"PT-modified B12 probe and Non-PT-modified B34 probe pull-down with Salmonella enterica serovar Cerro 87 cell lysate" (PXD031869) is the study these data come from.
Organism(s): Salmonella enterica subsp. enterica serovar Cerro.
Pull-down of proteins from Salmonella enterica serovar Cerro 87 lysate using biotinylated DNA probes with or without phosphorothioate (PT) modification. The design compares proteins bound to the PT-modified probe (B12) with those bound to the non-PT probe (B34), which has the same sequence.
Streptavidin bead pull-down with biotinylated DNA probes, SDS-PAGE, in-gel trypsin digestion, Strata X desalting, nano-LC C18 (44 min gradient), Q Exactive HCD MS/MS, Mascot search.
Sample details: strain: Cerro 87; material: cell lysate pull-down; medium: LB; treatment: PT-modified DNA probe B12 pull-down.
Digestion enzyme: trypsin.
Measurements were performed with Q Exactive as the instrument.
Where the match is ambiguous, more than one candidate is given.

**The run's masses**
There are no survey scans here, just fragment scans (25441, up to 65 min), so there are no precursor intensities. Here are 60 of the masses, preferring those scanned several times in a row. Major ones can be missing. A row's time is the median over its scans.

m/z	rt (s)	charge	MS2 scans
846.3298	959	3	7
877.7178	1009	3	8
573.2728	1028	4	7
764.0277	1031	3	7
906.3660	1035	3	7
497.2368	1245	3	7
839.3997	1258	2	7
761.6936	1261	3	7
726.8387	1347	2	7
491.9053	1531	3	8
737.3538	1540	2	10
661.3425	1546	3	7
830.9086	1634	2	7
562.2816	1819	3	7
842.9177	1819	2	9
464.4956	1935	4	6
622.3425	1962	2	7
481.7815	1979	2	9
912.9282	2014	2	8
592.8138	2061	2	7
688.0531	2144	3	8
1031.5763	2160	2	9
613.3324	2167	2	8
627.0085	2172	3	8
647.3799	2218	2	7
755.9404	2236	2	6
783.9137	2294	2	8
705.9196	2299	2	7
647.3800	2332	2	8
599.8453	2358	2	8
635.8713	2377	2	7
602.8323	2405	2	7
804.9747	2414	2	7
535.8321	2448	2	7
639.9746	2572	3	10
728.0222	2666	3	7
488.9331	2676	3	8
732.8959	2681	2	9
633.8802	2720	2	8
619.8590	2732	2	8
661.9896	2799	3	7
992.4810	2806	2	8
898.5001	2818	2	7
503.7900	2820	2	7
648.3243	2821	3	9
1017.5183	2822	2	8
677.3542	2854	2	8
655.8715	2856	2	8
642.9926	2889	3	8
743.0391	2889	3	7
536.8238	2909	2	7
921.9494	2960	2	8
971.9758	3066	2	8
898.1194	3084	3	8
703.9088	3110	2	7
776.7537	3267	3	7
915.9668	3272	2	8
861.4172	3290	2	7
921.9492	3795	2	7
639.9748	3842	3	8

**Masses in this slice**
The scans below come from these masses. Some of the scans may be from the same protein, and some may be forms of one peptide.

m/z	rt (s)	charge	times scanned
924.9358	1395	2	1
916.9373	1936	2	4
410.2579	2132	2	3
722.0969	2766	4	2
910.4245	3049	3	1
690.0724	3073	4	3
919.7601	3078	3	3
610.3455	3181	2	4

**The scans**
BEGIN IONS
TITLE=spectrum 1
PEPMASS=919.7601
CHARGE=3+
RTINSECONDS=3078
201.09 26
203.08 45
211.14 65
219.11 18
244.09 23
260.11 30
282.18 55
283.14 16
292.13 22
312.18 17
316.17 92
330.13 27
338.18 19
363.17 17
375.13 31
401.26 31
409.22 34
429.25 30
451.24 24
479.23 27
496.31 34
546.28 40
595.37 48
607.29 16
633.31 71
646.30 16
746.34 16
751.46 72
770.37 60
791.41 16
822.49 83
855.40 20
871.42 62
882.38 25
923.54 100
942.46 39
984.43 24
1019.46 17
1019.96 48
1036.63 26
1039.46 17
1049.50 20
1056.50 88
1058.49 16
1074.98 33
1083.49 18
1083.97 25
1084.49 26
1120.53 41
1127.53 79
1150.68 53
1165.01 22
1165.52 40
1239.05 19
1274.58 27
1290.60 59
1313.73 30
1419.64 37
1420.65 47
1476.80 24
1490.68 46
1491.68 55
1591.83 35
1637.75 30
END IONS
Annotated peaks:
  338.18 y2 +YR
  409.22 y3 +A
  546.28 y4 +H
  633.31 y5 +S
  770.37 y6 +H
  871.42 y7 +T
  942.46 y8 +A
  1056.50 y9 +N
  1127.53 y10 +A
  1290.60 y11 +Y
  1419.64 y12 +E
  1490.68 y13 +A
  1637.75 y14 +F
  1019.46 y18²⁺
  1083.49 y19²⁺ +Q
  1165.01 y20²⁺ +Y
  211.14 b2 +LP
  282.18 b3 +A
  429.25 b4 +F
  791.41 b7 +YQA
  1049.50 b9 +EE
  1120.53 b10 +A
  1039.46 y9-NH3
  1074.98 y19-NH3²⁺
  401.26 a4
  201.09 internal AE
  219.11 internal AF
  292.13 internal YQ
  316.17 internal PAF
  330.13 internal AEE
  363.17 internal YQA
  479.23 internal PAFY
  607.29 internal PAFYQ
  1165.52 y20²⁺ isotope
  1420.65 y12 isotope
  1491.68 y13 isotope
Likeliest peptide: LPAFYQAEEAFAEYANATHSHAYR (99%)

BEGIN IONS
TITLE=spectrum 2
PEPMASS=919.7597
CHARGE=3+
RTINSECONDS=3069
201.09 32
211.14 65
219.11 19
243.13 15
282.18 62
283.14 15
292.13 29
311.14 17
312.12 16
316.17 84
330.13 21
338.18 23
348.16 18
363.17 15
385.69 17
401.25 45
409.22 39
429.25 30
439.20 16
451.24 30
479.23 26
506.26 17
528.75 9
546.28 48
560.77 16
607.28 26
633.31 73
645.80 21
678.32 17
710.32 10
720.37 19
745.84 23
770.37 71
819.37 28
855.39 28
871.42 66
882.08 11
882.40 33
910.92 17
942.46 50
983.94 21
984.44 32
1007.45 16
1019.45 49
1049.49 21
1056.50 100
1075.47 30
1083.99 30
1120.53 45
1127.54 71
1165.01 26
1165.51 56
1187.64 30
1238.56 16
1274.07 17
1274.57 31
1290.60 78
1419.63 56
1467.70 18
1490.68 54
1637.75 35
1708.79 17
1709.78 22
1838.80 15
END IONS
Same precursor as scan 1 and at about the same time. Shared peaks include scan 1's y9, y10, y11, y12, y13, y14, y18²⁺ and y20²⁺.
Annotated peaks:
  338.18 y2 +YR
  409.22 y3 +A
  546.28 y4 +H
  633.31 y5 +S
  770.37 y6 +H
  385.69 y6²⁺
  871.42 y7 +T
  942.46 y8 +A
  1056.50 y9 +N
  528.75 y9²⁺
  1127.54 y10 +A
  1290.60 y11 +Y
  645.80 y11²⁺
  1419.63 y12 +E
  710.32 y12²⁺
  1490.68 y13 +A
  745.84 y13²⁺
  1637.75 y14 +F
  819.37 y14²⁺
  1708.79 y15 +A
  983.94 y17²⁺ +EE
  1019.45 y18²⁺ +A
  1165.01 y20²⁺ +YQ
  1238.56 y21²⁺ +F
  1274.07 y22²⁺ +A
  211.14 b2 +LP
  282.18 b3 +A
  429.25 b4 +F
  720.37 b6 +YQ
  1049.49 b9 +AEE
  1120.53 b10 +A
  401.25 a4
  201.09 internal AE
  219.11 internal AF
  292.13 internal YQ
  312.12 internal AEE-H2O
  316.17 internal PAF
  330.13 internal AEE
  348.16 internal EAF
  363.17 internal YQA
  439.20 internal FYQ
  479.23 internal PAFY
  607.28 internal PAFYQ
  678.32 internal PAFYQA
  984.44 y17²⁺ isotope
  1165.51 y20²⁺ isotope
  1274.57 y22²⁺ isotope
  1709.78 y15 isotope
Likeliest peptide: LPAFYQAEEAFAEYANATHSHAYR (99%)

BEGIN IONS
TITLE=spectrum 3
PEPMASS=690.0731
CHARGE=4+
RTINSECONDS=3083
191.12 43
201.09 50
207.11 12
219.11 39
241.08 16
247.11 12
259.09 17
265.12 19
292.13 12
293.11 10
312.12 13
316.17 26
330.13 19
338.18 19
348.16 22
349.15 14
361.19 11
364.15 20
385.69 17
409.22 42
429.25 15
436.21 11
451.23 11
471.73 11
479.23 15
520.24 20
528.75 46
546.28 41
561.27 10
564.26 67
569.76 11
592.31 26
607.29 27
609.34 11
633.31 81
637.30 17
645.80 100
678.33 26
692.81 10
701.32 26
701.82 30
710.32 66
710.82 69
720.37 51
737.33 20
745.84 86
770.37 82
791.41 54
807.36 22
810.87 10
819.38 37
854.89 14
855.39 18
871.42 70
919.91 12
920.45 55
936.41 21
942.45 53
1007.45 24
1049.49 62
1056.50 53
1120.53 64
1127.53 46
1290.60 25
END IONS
The same neutral mass as scan 1, in a different charge state and at about the same time. Shared peaks include that scan's y4, y5, y6, y7, y8, y9, y10 and y11.
Annotated peaks:
  338.18 y2 +YR
  409.22 y3 +A
  546.28 y4 +H
  633.31 y5 +S
  770.37 y6 +H
  385.69 y6²⁺
  871.42 y7 +T
  436.21 y7²⁺
  942.45 y8 +A
  471.73 y8²⁺
  1056.50 y9 +N
  528.75 y9²⁺
  1127.53 y10 +A
  1290.60 y11 +Y
  645.80 y11²⁺
  710.32 y12²⁺ +E
  745.84 y13²⁺ +A
  819.38 y14²⁺ +F
  854.89 y15²⁺ +A
  429.25 b4
  592.31 b5 +Y
  720.37 b6 +Q
  791.41 b7 +A
  920.45 b8 +E
  1049.49 b9 +E
  1120.53 b10 +A
  807.36 b22³⁺
  520.24 y9-NH3²⁺
  701.32 y12-H2O²⁺
  701.82 y12-NH3²⁺
  737.33 y13-NH3²⁺
  191.12 internal AF-CO
  201.09 internal AE
  219.11 internal AF
  241.08 internal EE-H2O
  259.09 internal EE
  265.12 internal EY-CO
  292.13 internal YQ
  293.11 internal EY
  312.12 internal AEE-H2O
  316.17 internal PAF
  330.13 internal AEE
  348.16 internal EAF
  349.15 internal YAN
  364.15 internal AEY
  479.23 internal PAFY
  607.29 internal PAFYQ
  678.33 internal PAFYQA
  710.82 y12²⁺ isotope
  855.39 y15²⁺ isotope
Likeliest peptide: LPAFYQAEEAFAEYANATHSHAYR (85%); else PLAFYQAEEAFAEYANATHSHAYR (10%)

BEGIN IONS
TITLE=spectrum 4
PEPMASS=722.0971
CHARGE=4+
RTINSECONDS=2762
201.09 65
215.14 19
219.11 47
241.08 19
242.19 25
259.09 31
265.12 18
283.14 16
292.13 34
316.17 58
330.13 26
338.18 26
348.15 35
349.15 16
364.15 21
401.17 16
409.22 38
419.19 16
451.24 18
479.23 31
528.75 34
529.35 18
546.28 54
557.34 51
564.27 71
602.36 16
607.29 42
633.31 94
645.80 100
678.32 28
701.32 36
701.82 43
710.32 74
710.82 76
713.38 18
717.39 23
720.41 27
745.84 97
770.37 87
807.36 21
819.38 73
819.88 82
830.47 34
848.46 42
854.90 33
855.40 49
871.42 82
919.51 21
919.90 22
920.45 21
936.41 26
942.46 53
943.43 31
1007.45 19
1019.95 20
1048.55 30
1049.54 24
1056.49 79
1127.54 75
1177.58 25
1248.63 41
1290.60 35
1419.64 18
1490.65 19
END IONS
Relative to scan 3, this peptide measures about 128.10 Da heavier. Recurring here: that scan's y9²⁺, y10, y11, y11²⁺, y12²⁺, y13²⁺, y14²⁺ and y15²⁺. Shifted by that mass: that scan's b4 to 557.34 (b5 here), b5 to 720.41 (b6 here), b6 to 848.46 (b7 here), b7 to 919.51 (b8 here), b8 to 1048.55 (b9 here).
Annotated peaks:
  338.18 y2 +YR
  409.22 y3 +A
  546.28 y4 +H
  633.31 y5 +S
  770.37 y6 +H
  871.42 y7 +T
  942.46 y8 +A
  1056.49 y9 +N
  528.75 y9²⁺
  1127.54 y10 +A
  564.27 y10²⁺
  1290.60 y11 +Y
  645.80 y11²⁺
  1419.64 y12 +E
  710.32 y12²⁺
  745.84 y13²⁺ +A
  819.38 y14²⁺ +F
  854.90 y15²⁺ +A
  242.19 b2 +KL
  557.34 b5 +PAF
  720.41 b6 +Y
  848.46 b7 +Q
  919.51 b8 +A
  1048.55 b9 +E
  1177.58 b10 +E
  1248.63 b11 +A
  701.32 y12-H2O²⁺
  529.35 a5
  201.09 internal AE
  219.11 internal AF
  241.08 internal EE-H2O
  259.09 internal EE
  292.13 internal YQ
  316.17 internal PAF
  330.13 internal AEE
  348.15 internal EAF
  349.15 internal YAN
  364.15 internal AEY
  419.19 internal EAFA
  479.23 internal PAFY
  607.29 internal PAFYQ
  678.32 internal PAFYQA
  701.82 y12-H2O²⁺ isotope
  710.82 y12²⁺ isotope
  819.88 y14²⁺ isotope
  855.40 y15²⁺ isotope
Likeliest peptide: KLPAFYQAEEAFAEYANATHSHAYR (99%)

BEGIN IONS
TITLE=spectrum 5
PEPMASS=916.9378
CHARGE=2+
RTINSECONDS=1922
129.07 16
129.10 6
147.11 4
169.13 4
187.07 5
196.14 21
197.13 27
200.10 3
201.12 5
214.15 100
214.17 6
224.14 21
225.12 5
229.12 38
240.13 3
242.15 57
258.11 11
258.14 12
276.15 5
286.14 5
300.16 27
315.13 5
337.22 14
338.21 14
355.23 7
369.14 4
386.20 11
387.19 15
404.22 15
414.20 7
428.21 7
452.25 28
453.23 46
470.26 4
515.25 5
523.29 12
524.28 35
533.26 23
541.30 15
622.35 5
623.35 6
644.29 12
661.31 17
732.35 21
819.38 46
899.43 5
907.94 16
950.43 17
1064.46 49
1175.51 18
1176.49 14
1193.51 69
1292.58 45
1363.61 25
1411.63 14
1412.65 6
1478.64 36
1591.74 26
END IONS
Annotated peaks:
  147.11 y1 +K
  276.15 y2 +E
  404.22 y3 +Q
  533.26 y4 +E
  661.31 y5 +Q
  732.35 y6 +A
  819.38 y7 +S
  950.43 y8 +M
  1064.46 y9 +N
  1193.51 y10 +E
  1292.58 y11 +V
  1363.61 y12 +A
  1478.64 y13 +D
  242.15 b2 +QI
  355.23 b3 +I
  470.26 b4 +D
  541.30 b5 +A
  129.10 y1-H2O
  258.14 y2-H2O
  386.20 y3-H2O
  387.19 y3-NH3
  515.25 y4-H2O
  644.29 y5-NH3
  1175.51 y10-H2O
  1176.49 y10-NH3
  224.14 b2-H2O
  225.12 b2-NH3
  337.22 b3-H2O
  338.21 b3-NH3
  452.25 b4-H2O
  453.23 b4-NH3
  523.29 b5-H2O
  524.28 b5-NH3
  622.35 b6-H2O
  623.35 b6-NH3
  214.15 a2
  907.94 parent-H2O²⁺
  187.07 internal DA
  200.10 internal AQ
  201.12 internal ID-CO
  229.12 internal ID
  258.11 internal QE
  286.14 internal DAV
  300.16 internal IDA
  414.20 internal AVEN
Likeliest peptide: QIIDAVENMSAQEQEK (99%)

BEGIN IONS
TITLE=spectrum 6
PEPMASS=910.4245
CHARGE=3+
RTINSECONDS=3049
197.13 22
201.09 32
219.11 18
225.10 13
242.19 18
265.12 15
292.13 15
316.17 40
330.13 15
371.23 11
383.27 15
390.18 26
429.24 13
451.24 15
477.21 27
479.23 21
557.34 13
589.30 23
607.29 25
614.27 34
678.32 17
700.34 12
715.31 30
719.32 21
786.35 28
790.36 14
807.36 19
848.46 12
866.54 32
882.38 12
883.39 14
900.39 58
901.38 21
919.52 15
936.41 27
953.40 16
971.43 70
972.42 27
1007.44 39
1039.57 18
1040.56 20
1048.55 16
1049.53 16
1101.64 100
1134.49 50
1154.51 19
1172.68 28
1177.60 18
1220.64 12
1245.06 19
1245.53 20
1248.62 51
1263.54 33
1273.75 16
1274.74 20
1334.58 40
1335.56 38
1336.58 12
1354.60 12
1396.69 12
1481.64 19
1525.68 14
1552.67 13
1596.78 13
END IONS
Compared with scan 4, this peptide measures about 156.11 Da lighter. The peaks in common include that scan's b2, b5, b7, b9, b10 and b11. Moved by the same mass: scan 4's y4 to 390.18 (y3 here), y5 to 477.21 (y4 here), y6 to 614.27 (y5 here), y7 to 715.31 (y6 here), y8 to 786.35 (y7 here).
Annotated peaks:
  390.18 y3 +HAY
  477.21 y4 +S
  614.27 y5 +H
  715.31 y6 +T
  786.35 y7 +A
  900.39 y8 +N
  971.43 y9 +A
  1134.49 y10 +Y
  1263.54 y11 +E
  1334.58 y12 +A
  1481.64 y13 +F
  1552.67 y14 +A
  242.19 b2 +KL
  557.34 b5 +PAF
  848.46 b7 +YQ
  1048.55 b9 +AE
  1177.60 b10 +E
  589.30 b10²⁺
  1248.62 b11 +A
  882.38 y8-H2O
  1245.53 y11-H2O
  197.13 b4-NH3²⁺
  201.09 internal AE
  219.11 internal AF
  225.10 internal HS
  292.13 internal YQ
  316.17 internal PAF
  330.13 internal AEE
  479.23 internal PAFY
  607.29 internal PAFYQ
  883.39 y8-H2O isotope
Likeliest peptide: KLPAFYQAEEAFAEYANATHSHAY (99%)

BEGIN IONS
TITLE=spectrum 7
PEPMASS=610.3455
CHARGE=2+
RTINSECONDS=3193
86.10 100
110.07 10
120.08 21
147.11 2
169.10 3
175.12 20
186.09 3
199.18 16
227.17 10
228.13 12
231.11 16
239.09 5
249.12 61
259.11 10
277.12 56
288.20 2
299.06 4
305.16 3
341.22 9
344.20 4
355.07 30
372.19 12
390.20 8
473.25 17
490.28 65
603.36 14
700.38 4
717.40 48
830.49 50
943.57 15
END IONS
Annotated peaks:
  175.12 y1 +R
  490.28 y4 +PAF
  603.36 y5 +I
  717.40 y6 +N
  830.49 y7 +L
  943.57 y8 +I
  277.12 b2 +EF
  390.20 b3 +I
  305.16 y2-NH3
  473.25 y4-NH3
  700.38 y6-NH3
  259.11 b2-H2O
  372.19 b3-H2O
  249.12 a2
  169.10 internal PA
  199.18 internal IL-CO
  227.17 internal IL
  228.13 internal LN
  341.22 internal ILN
  86.10 Imm-L/I
  120.08 Imm-F
Likeliest peptide: EFILNIPAFR (99%)

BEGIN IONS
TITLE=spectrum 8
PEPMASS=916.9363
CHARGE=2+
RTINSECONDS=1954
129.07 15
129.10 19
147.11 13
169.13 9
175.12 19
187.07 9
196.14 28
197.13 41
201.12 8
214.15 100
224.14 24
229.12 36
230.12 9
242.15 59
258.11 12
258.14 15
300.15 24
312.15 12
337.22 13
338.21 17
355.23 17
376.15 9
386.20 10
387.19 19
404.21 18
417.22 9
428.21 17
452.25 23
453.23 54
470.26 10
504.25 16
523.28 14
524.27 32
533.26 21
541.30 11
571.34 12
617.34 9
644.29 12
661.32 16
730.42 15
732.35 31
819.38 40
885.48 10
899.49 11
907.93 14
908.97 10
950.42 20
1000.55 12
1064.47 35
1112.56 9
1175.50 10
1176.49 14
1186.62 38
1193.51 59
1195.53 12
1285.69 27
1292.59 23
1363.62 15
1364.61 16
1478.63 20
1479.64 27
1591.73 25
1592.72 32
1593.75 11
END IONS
Same precursor as scan 5. Shared peaks include that scan's y6, y7, y8, y9, y10, y11, y12 and y13.
Annotated peaks:
  147.11 y1 +K
  404.21 y3 +QE
  533.26 y4 +E
  661.32 y5 +Q
  732.35 y6 +A
  819.38 y7 +S
  950.42 y8 +M
  1064.47 y9 +N
  1193.51 y10 +E
  1292.59 y11 +V
  1363.62 y12 +A
  1478.63 y13 +D
  1591.73 y14 +I
  242.15 b2 +QI
  355.23 b3 +I
  470.26 b4 +D
  541.30 b5 +A
  129.10 y1-H2O
  258.14 y2-H2O
  386.20 y3-H2O
  387.19 y3-NH3
  644.29 y5-NH3
  1175.50 y10-H2O
  1176.49 y10-NH3
  224.14 b2-H2O
  337.22 b3-H2O
  338.21 b3-NH3
  452.25 b4-H2O
  453.23 b4-NH3
  523.28 b5-H2O
  524.27 b5-NH3
  214.15 a2
  907.93 parent-H2O²⁺
  187.07 internal DA
  201.12 internal ID-CO
  229.12 internal ID
  258.11 internal QE
  300.15 internal IDA
  1479.64 y13 isotope
  1592.72 y14 isotope
Likeliest peptide: QIIDAVENMSAQEQEK (99%)

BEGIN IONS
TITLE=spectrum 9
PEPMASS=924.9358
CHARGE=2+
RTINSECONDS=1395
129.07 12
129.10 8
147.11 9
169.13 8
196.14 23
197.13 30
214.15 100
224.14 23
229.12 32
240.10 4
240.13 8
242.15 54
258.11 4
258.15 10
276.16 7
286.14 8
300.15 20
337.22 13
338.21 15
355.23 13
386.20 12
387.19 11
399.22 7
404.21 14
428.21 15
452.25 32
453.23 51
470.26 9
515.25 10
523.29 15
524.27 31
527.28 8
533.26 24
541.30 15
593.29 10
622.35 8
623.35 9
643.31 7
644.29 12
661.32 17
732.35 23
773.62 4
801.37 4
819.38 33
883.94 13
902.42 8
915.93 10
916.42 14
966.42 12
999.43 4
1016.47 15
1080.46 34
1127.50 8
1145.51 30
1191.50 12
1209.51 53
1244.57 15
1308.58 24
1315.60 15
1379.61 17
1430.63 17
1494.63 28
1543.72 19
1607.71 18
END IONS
Relative to scan 5, the neutral mass is about 16.00 Da heavier. The peaks in common include that scan's b5, y1, y2, y3, y4, y5, y6 and y7. Moved by the same mass: scan 5's y8 to 966.42, y9 to 1080.46, y10 to 1209.51, y11 to 1308.58, y12 to 1379.61.
Annotated peaks:
  147.11 y1 +K
  276.16 y2 +E
  404.21 y3 +Q
  533.26 y4 +E
  661.32 y5 +Q
  732.35 y6 +A
  819.38 y7 +S
  966.42 y8 +M[Oxidation]
  1080.46 y9 +N
  1209.51 y10 +E
  1308.58 y11 +V
  1379.61 y12 +A
  1494.63 y13 +D
  1607.71 y14 +I
  242.15 b2 +QI
  355.23 b3 +I
  470.26 b4 +D
  541.30 b5 +A
  129.10 y1-H2O
  258.15 y2-H2O
  386.20 y3-H2O
  387.19 y3-NH3
  515.25 y4-H2O
  643.31 y5-H2O
  644.29 y5-NH3
  801.37 y7-H2O
  902.42 y8-CH4SO
  1016.47 y9-CH4SO
  1145.51 y10-CH4SO
  1191.50 y10-H2O
  1244.57 y11-CH4SO
  1430.63 y13-CH4SO
  1543.72 y14-CH4SO
  224.14 b2-H2O
  337.22 b3-H2O
  338.21 b3-NH3
  452.25 b4-H2O
  453.23 b4-NH3
  523.29 b5-H2O
  524.27 b5-NH3
  622.35 b6-H2O
  623.35 b6-NH3
  214.15 a2
  915.93 parent-H2O²⁺
  916.42 parent-NH3²⁺
  229.12 internal ID
  240.10 internal QE-H2O
  258.11 internal QE
  286.14 internal DAV
  300.15 internal IDA
  399.22 internal IDAV
Likeliest peptide: QIIDAVENM[Oxidation]SAQEQEK (99%)

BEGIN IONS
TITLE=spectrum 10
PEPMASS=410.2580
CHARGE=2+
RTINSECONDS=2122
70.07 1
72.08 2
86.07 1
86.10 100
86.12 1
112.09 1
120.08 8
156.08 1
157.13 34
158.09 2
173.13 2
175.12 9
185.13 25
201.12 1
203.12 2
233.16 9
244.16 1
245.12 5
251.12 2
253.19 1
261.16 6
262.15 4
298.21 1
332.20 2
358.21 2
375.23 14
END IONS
Annotated peaks:
  175.12 y1 +R
  262.15 y2 +S
  375.23 y3 +L
  185.13 b2 +LA
  298.21 b3 +L
  158.09 y1-NH3
  245.12 y2-NH3
  358.21 y3-NH3
  157.13 a2
  173.13 internal LS-CO
  201.12 internal LS
  233.16 internal LF-CO
  261.16 internal LF
  332.20 internal ALF
  86.10 Imm-L/I
  112.09 Imm-R-NH3
  120.08 Imm-F
Likeliest peptide: LALFLSR (95%)

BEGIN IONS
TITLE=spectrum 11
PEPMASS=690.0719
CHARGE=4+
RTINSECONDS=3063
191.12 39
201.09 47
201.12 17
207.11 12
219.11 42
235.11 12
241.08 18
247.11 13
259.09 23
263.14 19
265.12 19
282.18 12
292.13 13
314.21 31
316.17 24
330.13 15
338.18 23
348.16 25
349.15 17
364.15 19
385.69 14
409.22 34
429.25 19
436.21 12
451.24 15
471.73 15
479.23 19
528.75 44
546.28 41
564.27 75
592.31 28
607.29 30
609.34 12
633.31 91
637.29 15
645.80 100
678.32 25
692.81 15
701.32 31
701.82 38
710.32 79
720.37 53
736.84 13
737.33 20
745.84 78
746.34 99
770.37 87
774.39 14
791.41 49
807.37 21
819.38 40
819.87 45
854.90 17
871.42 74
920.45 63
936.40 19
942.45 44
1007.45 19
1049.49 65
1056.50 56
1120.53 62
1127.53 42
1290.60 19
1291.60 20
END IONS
The same neutral mass as scan 1, in a different charge state and at about the same time. Recurring here: scan 1's y4, y5, y6, y7, y8, y9, y10 and y11.
Annotated peaks:
  338.18 y2 +YR
  409.22 y3 +A
  546.28 y4 +H
  633.31 y5 +S
  770.37 y6 +H
  385.69 y6²⁺
  871.42 y7 +T
  436.21 y7²⁺
  942.45 y8 +A
  471.73 y8²⁺
  1056.50 y9 +N
  528.75 y9²⁺
  1127.53 y10 +A
  564.27 y10²⁺
  1290.60 y11 +Y
  645.80 y11²⁺
  710.32 y12²⁺ +E
  745.84 y13²⁺ +A
  819.38 y14²⁺ +F
  854.90 y15²⁺ +A
  282.18 b3 +LPA
  429.25 b4 +F
  592.31 b5 +Y
  720.37 b6 +Q
  791.41 b7 +A
  920.45 b8 +E
  1049.49 b9 +E
  1120.53 b10 +A
  807.37 b22³⁺
  637.29 y11-NH3²⁺
  701.32 y12-H2O²⁺
  736.84 y13-H2O²⁺
  737.33 y13-NH3²⁺
  774.39 b7-NH3
  191.12 internal AF-CO
  201.09 internal AE
  207.11 internal YA-CO
  219.11 internal AF
  235.11 internal YA
  241.08 internal EE-H2O
  259.09 internal EE
  292.13 internal YQ
  316.17 internal PAF
  330.13 internal AEE
  348.16 internal EAF
  349.15 internal YAN
  364.15 internal AEY
  479.23 internal PAFY
  607.29 internal PAFYQ
  678.32 internal PAFYQA
  701.82 y12-H2O²⁺ isotope
  746.34 y13²⁺ isotope
  819.87 y14²⁺ isotope
  1291.60 y11 isotope
Likeliest peptide: LPAFYQAEEAFAEYANATHSHAYR (75%); else PLAFYQAEEAFAEYANATHSHAYR (20%)

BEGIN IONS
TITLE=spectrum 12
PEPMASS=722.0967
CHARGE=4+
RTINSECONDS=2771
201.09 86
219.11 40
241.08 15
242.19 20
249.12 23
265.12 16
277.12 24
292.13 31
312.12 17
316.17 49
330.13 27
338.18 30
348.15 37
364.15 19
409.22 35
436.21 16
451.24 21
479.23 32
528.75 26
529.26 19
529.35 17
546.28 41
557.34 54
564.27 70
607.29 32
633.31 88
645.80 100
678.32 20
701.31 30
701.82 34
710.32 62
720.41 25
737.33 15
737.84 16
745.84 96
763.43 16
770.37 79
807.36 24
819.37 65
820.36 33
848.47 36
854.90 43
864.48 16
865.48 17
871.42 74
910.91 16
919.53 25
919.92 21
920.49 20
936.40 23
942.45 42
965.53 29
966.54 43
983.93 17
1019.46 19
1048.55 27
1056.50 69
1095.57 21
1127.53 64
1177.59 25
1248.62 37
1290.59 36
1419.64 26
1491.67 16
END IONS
The same precursor as scan 4 and at about the same time. Recurring here: scan 4's y10²⁺, y11, y11²⁺, y12, y12²⁺, y13²⁺, y14²⁺ and y15²⁺.
Annotated peaks:
  338.18 y2 +YR
  409.22 y3 +A
  546.28 y4 +H
  633.31 y5 +S
  770.37 y6 +H
  871.42 y7 +T
  436.21 y7²⁺
  942.45 y8 +A
  1056.50 y9 +N
  528.75 y9²⁺
  1127.53 y10 +A
  564.27 y10²⁺
  1290.59 y11 +Y
  645.80 y11²⁺
  1419.64 y12 +E
  710.32 y12²⁺
  745.84 y13²⁺ +A
  819.37 y14²⁺ +F
  854.90 y15²⁺ +A
  983.93 y17²⁺ +EE
  1019.46 y18²⁺ +A
  242.19 b2 +KL
  557.34 b5 +PAF
  720.41 b6 +Y
  848.47 b7 +Q
  1048.55 b9 +AE
  1177.59 b10 +E
  1248.62 b11 +A
  701.31 y12-H2O²⁺
  701.82 y12-NH3²⁺
  737.33 y13-NH3²⁺
  529.35 a5
  201.09 internal AE
  219.11 internal AF
  292.13 internal YQ
  312.12 internal AEE-H2O
  316.17 internal PAF
  330.13 internal AEE
  348.15 internal EAF
  364.15 internal AEY
  479.23 internal PAFY
  607.29 internal PAFYQ
  678.32 internal PAFYQA
  737.84 y13-NH3²⁺ isotope
Likeliest peptide: KLPAFYQAEEAFAEYANATHSHAYR (99%)

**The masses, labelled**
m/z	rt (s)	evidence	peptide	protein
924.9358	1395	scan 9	QIIDAVENM[Oxidation]SAQEQEK	Helix-turn-helix domain-containing protein (A0A2T9QCH8)
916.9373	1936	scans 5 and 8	QIIDAVENMSAQEQEK	Helix-turn-helix domain-containing protein (A0A2T9QCH8)
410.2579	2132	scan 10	LALFLSR	Helix-turn-helix domain-containing protein (A0A2T9QCH8)
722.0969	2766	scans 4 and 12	KLPAFYQAEEAFAEYANATHSHAYR	Helix-turn-helix domain-containing protein (A0A2T9QCH8)
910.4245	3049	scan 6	KLPAFYQAEEAFAEYANATHSHAY	Helix-turn-helix domain-containing protein (A0A2T9QCH8)
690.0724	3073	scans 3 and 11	LPAFYQAEEAFAEYANATHSHAYR	Helix-turn-helix domain-containing protein (A0A2T9QCH8)
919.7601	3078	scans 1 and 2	LPAFYQAEEAFAEYANATHSHAYR	Helix-turn-helix domain-containing protein (A0A2T9QCH8)
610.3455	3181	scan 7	EFILNIPAFR	Helix-turn-helix domain-containing protein (A0A2T9QCH8)

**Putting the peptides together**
- Scans 1, 2, 3, 4, 5, 6, 7, 8, 9, 10 and 12: 6 peptides of Helix-turn-helix domain-containing protein (A6E75_04495, A0A2T9QCH8). These scans cover residues 57-114 of its 130 residues. Scan 11 may belong here too.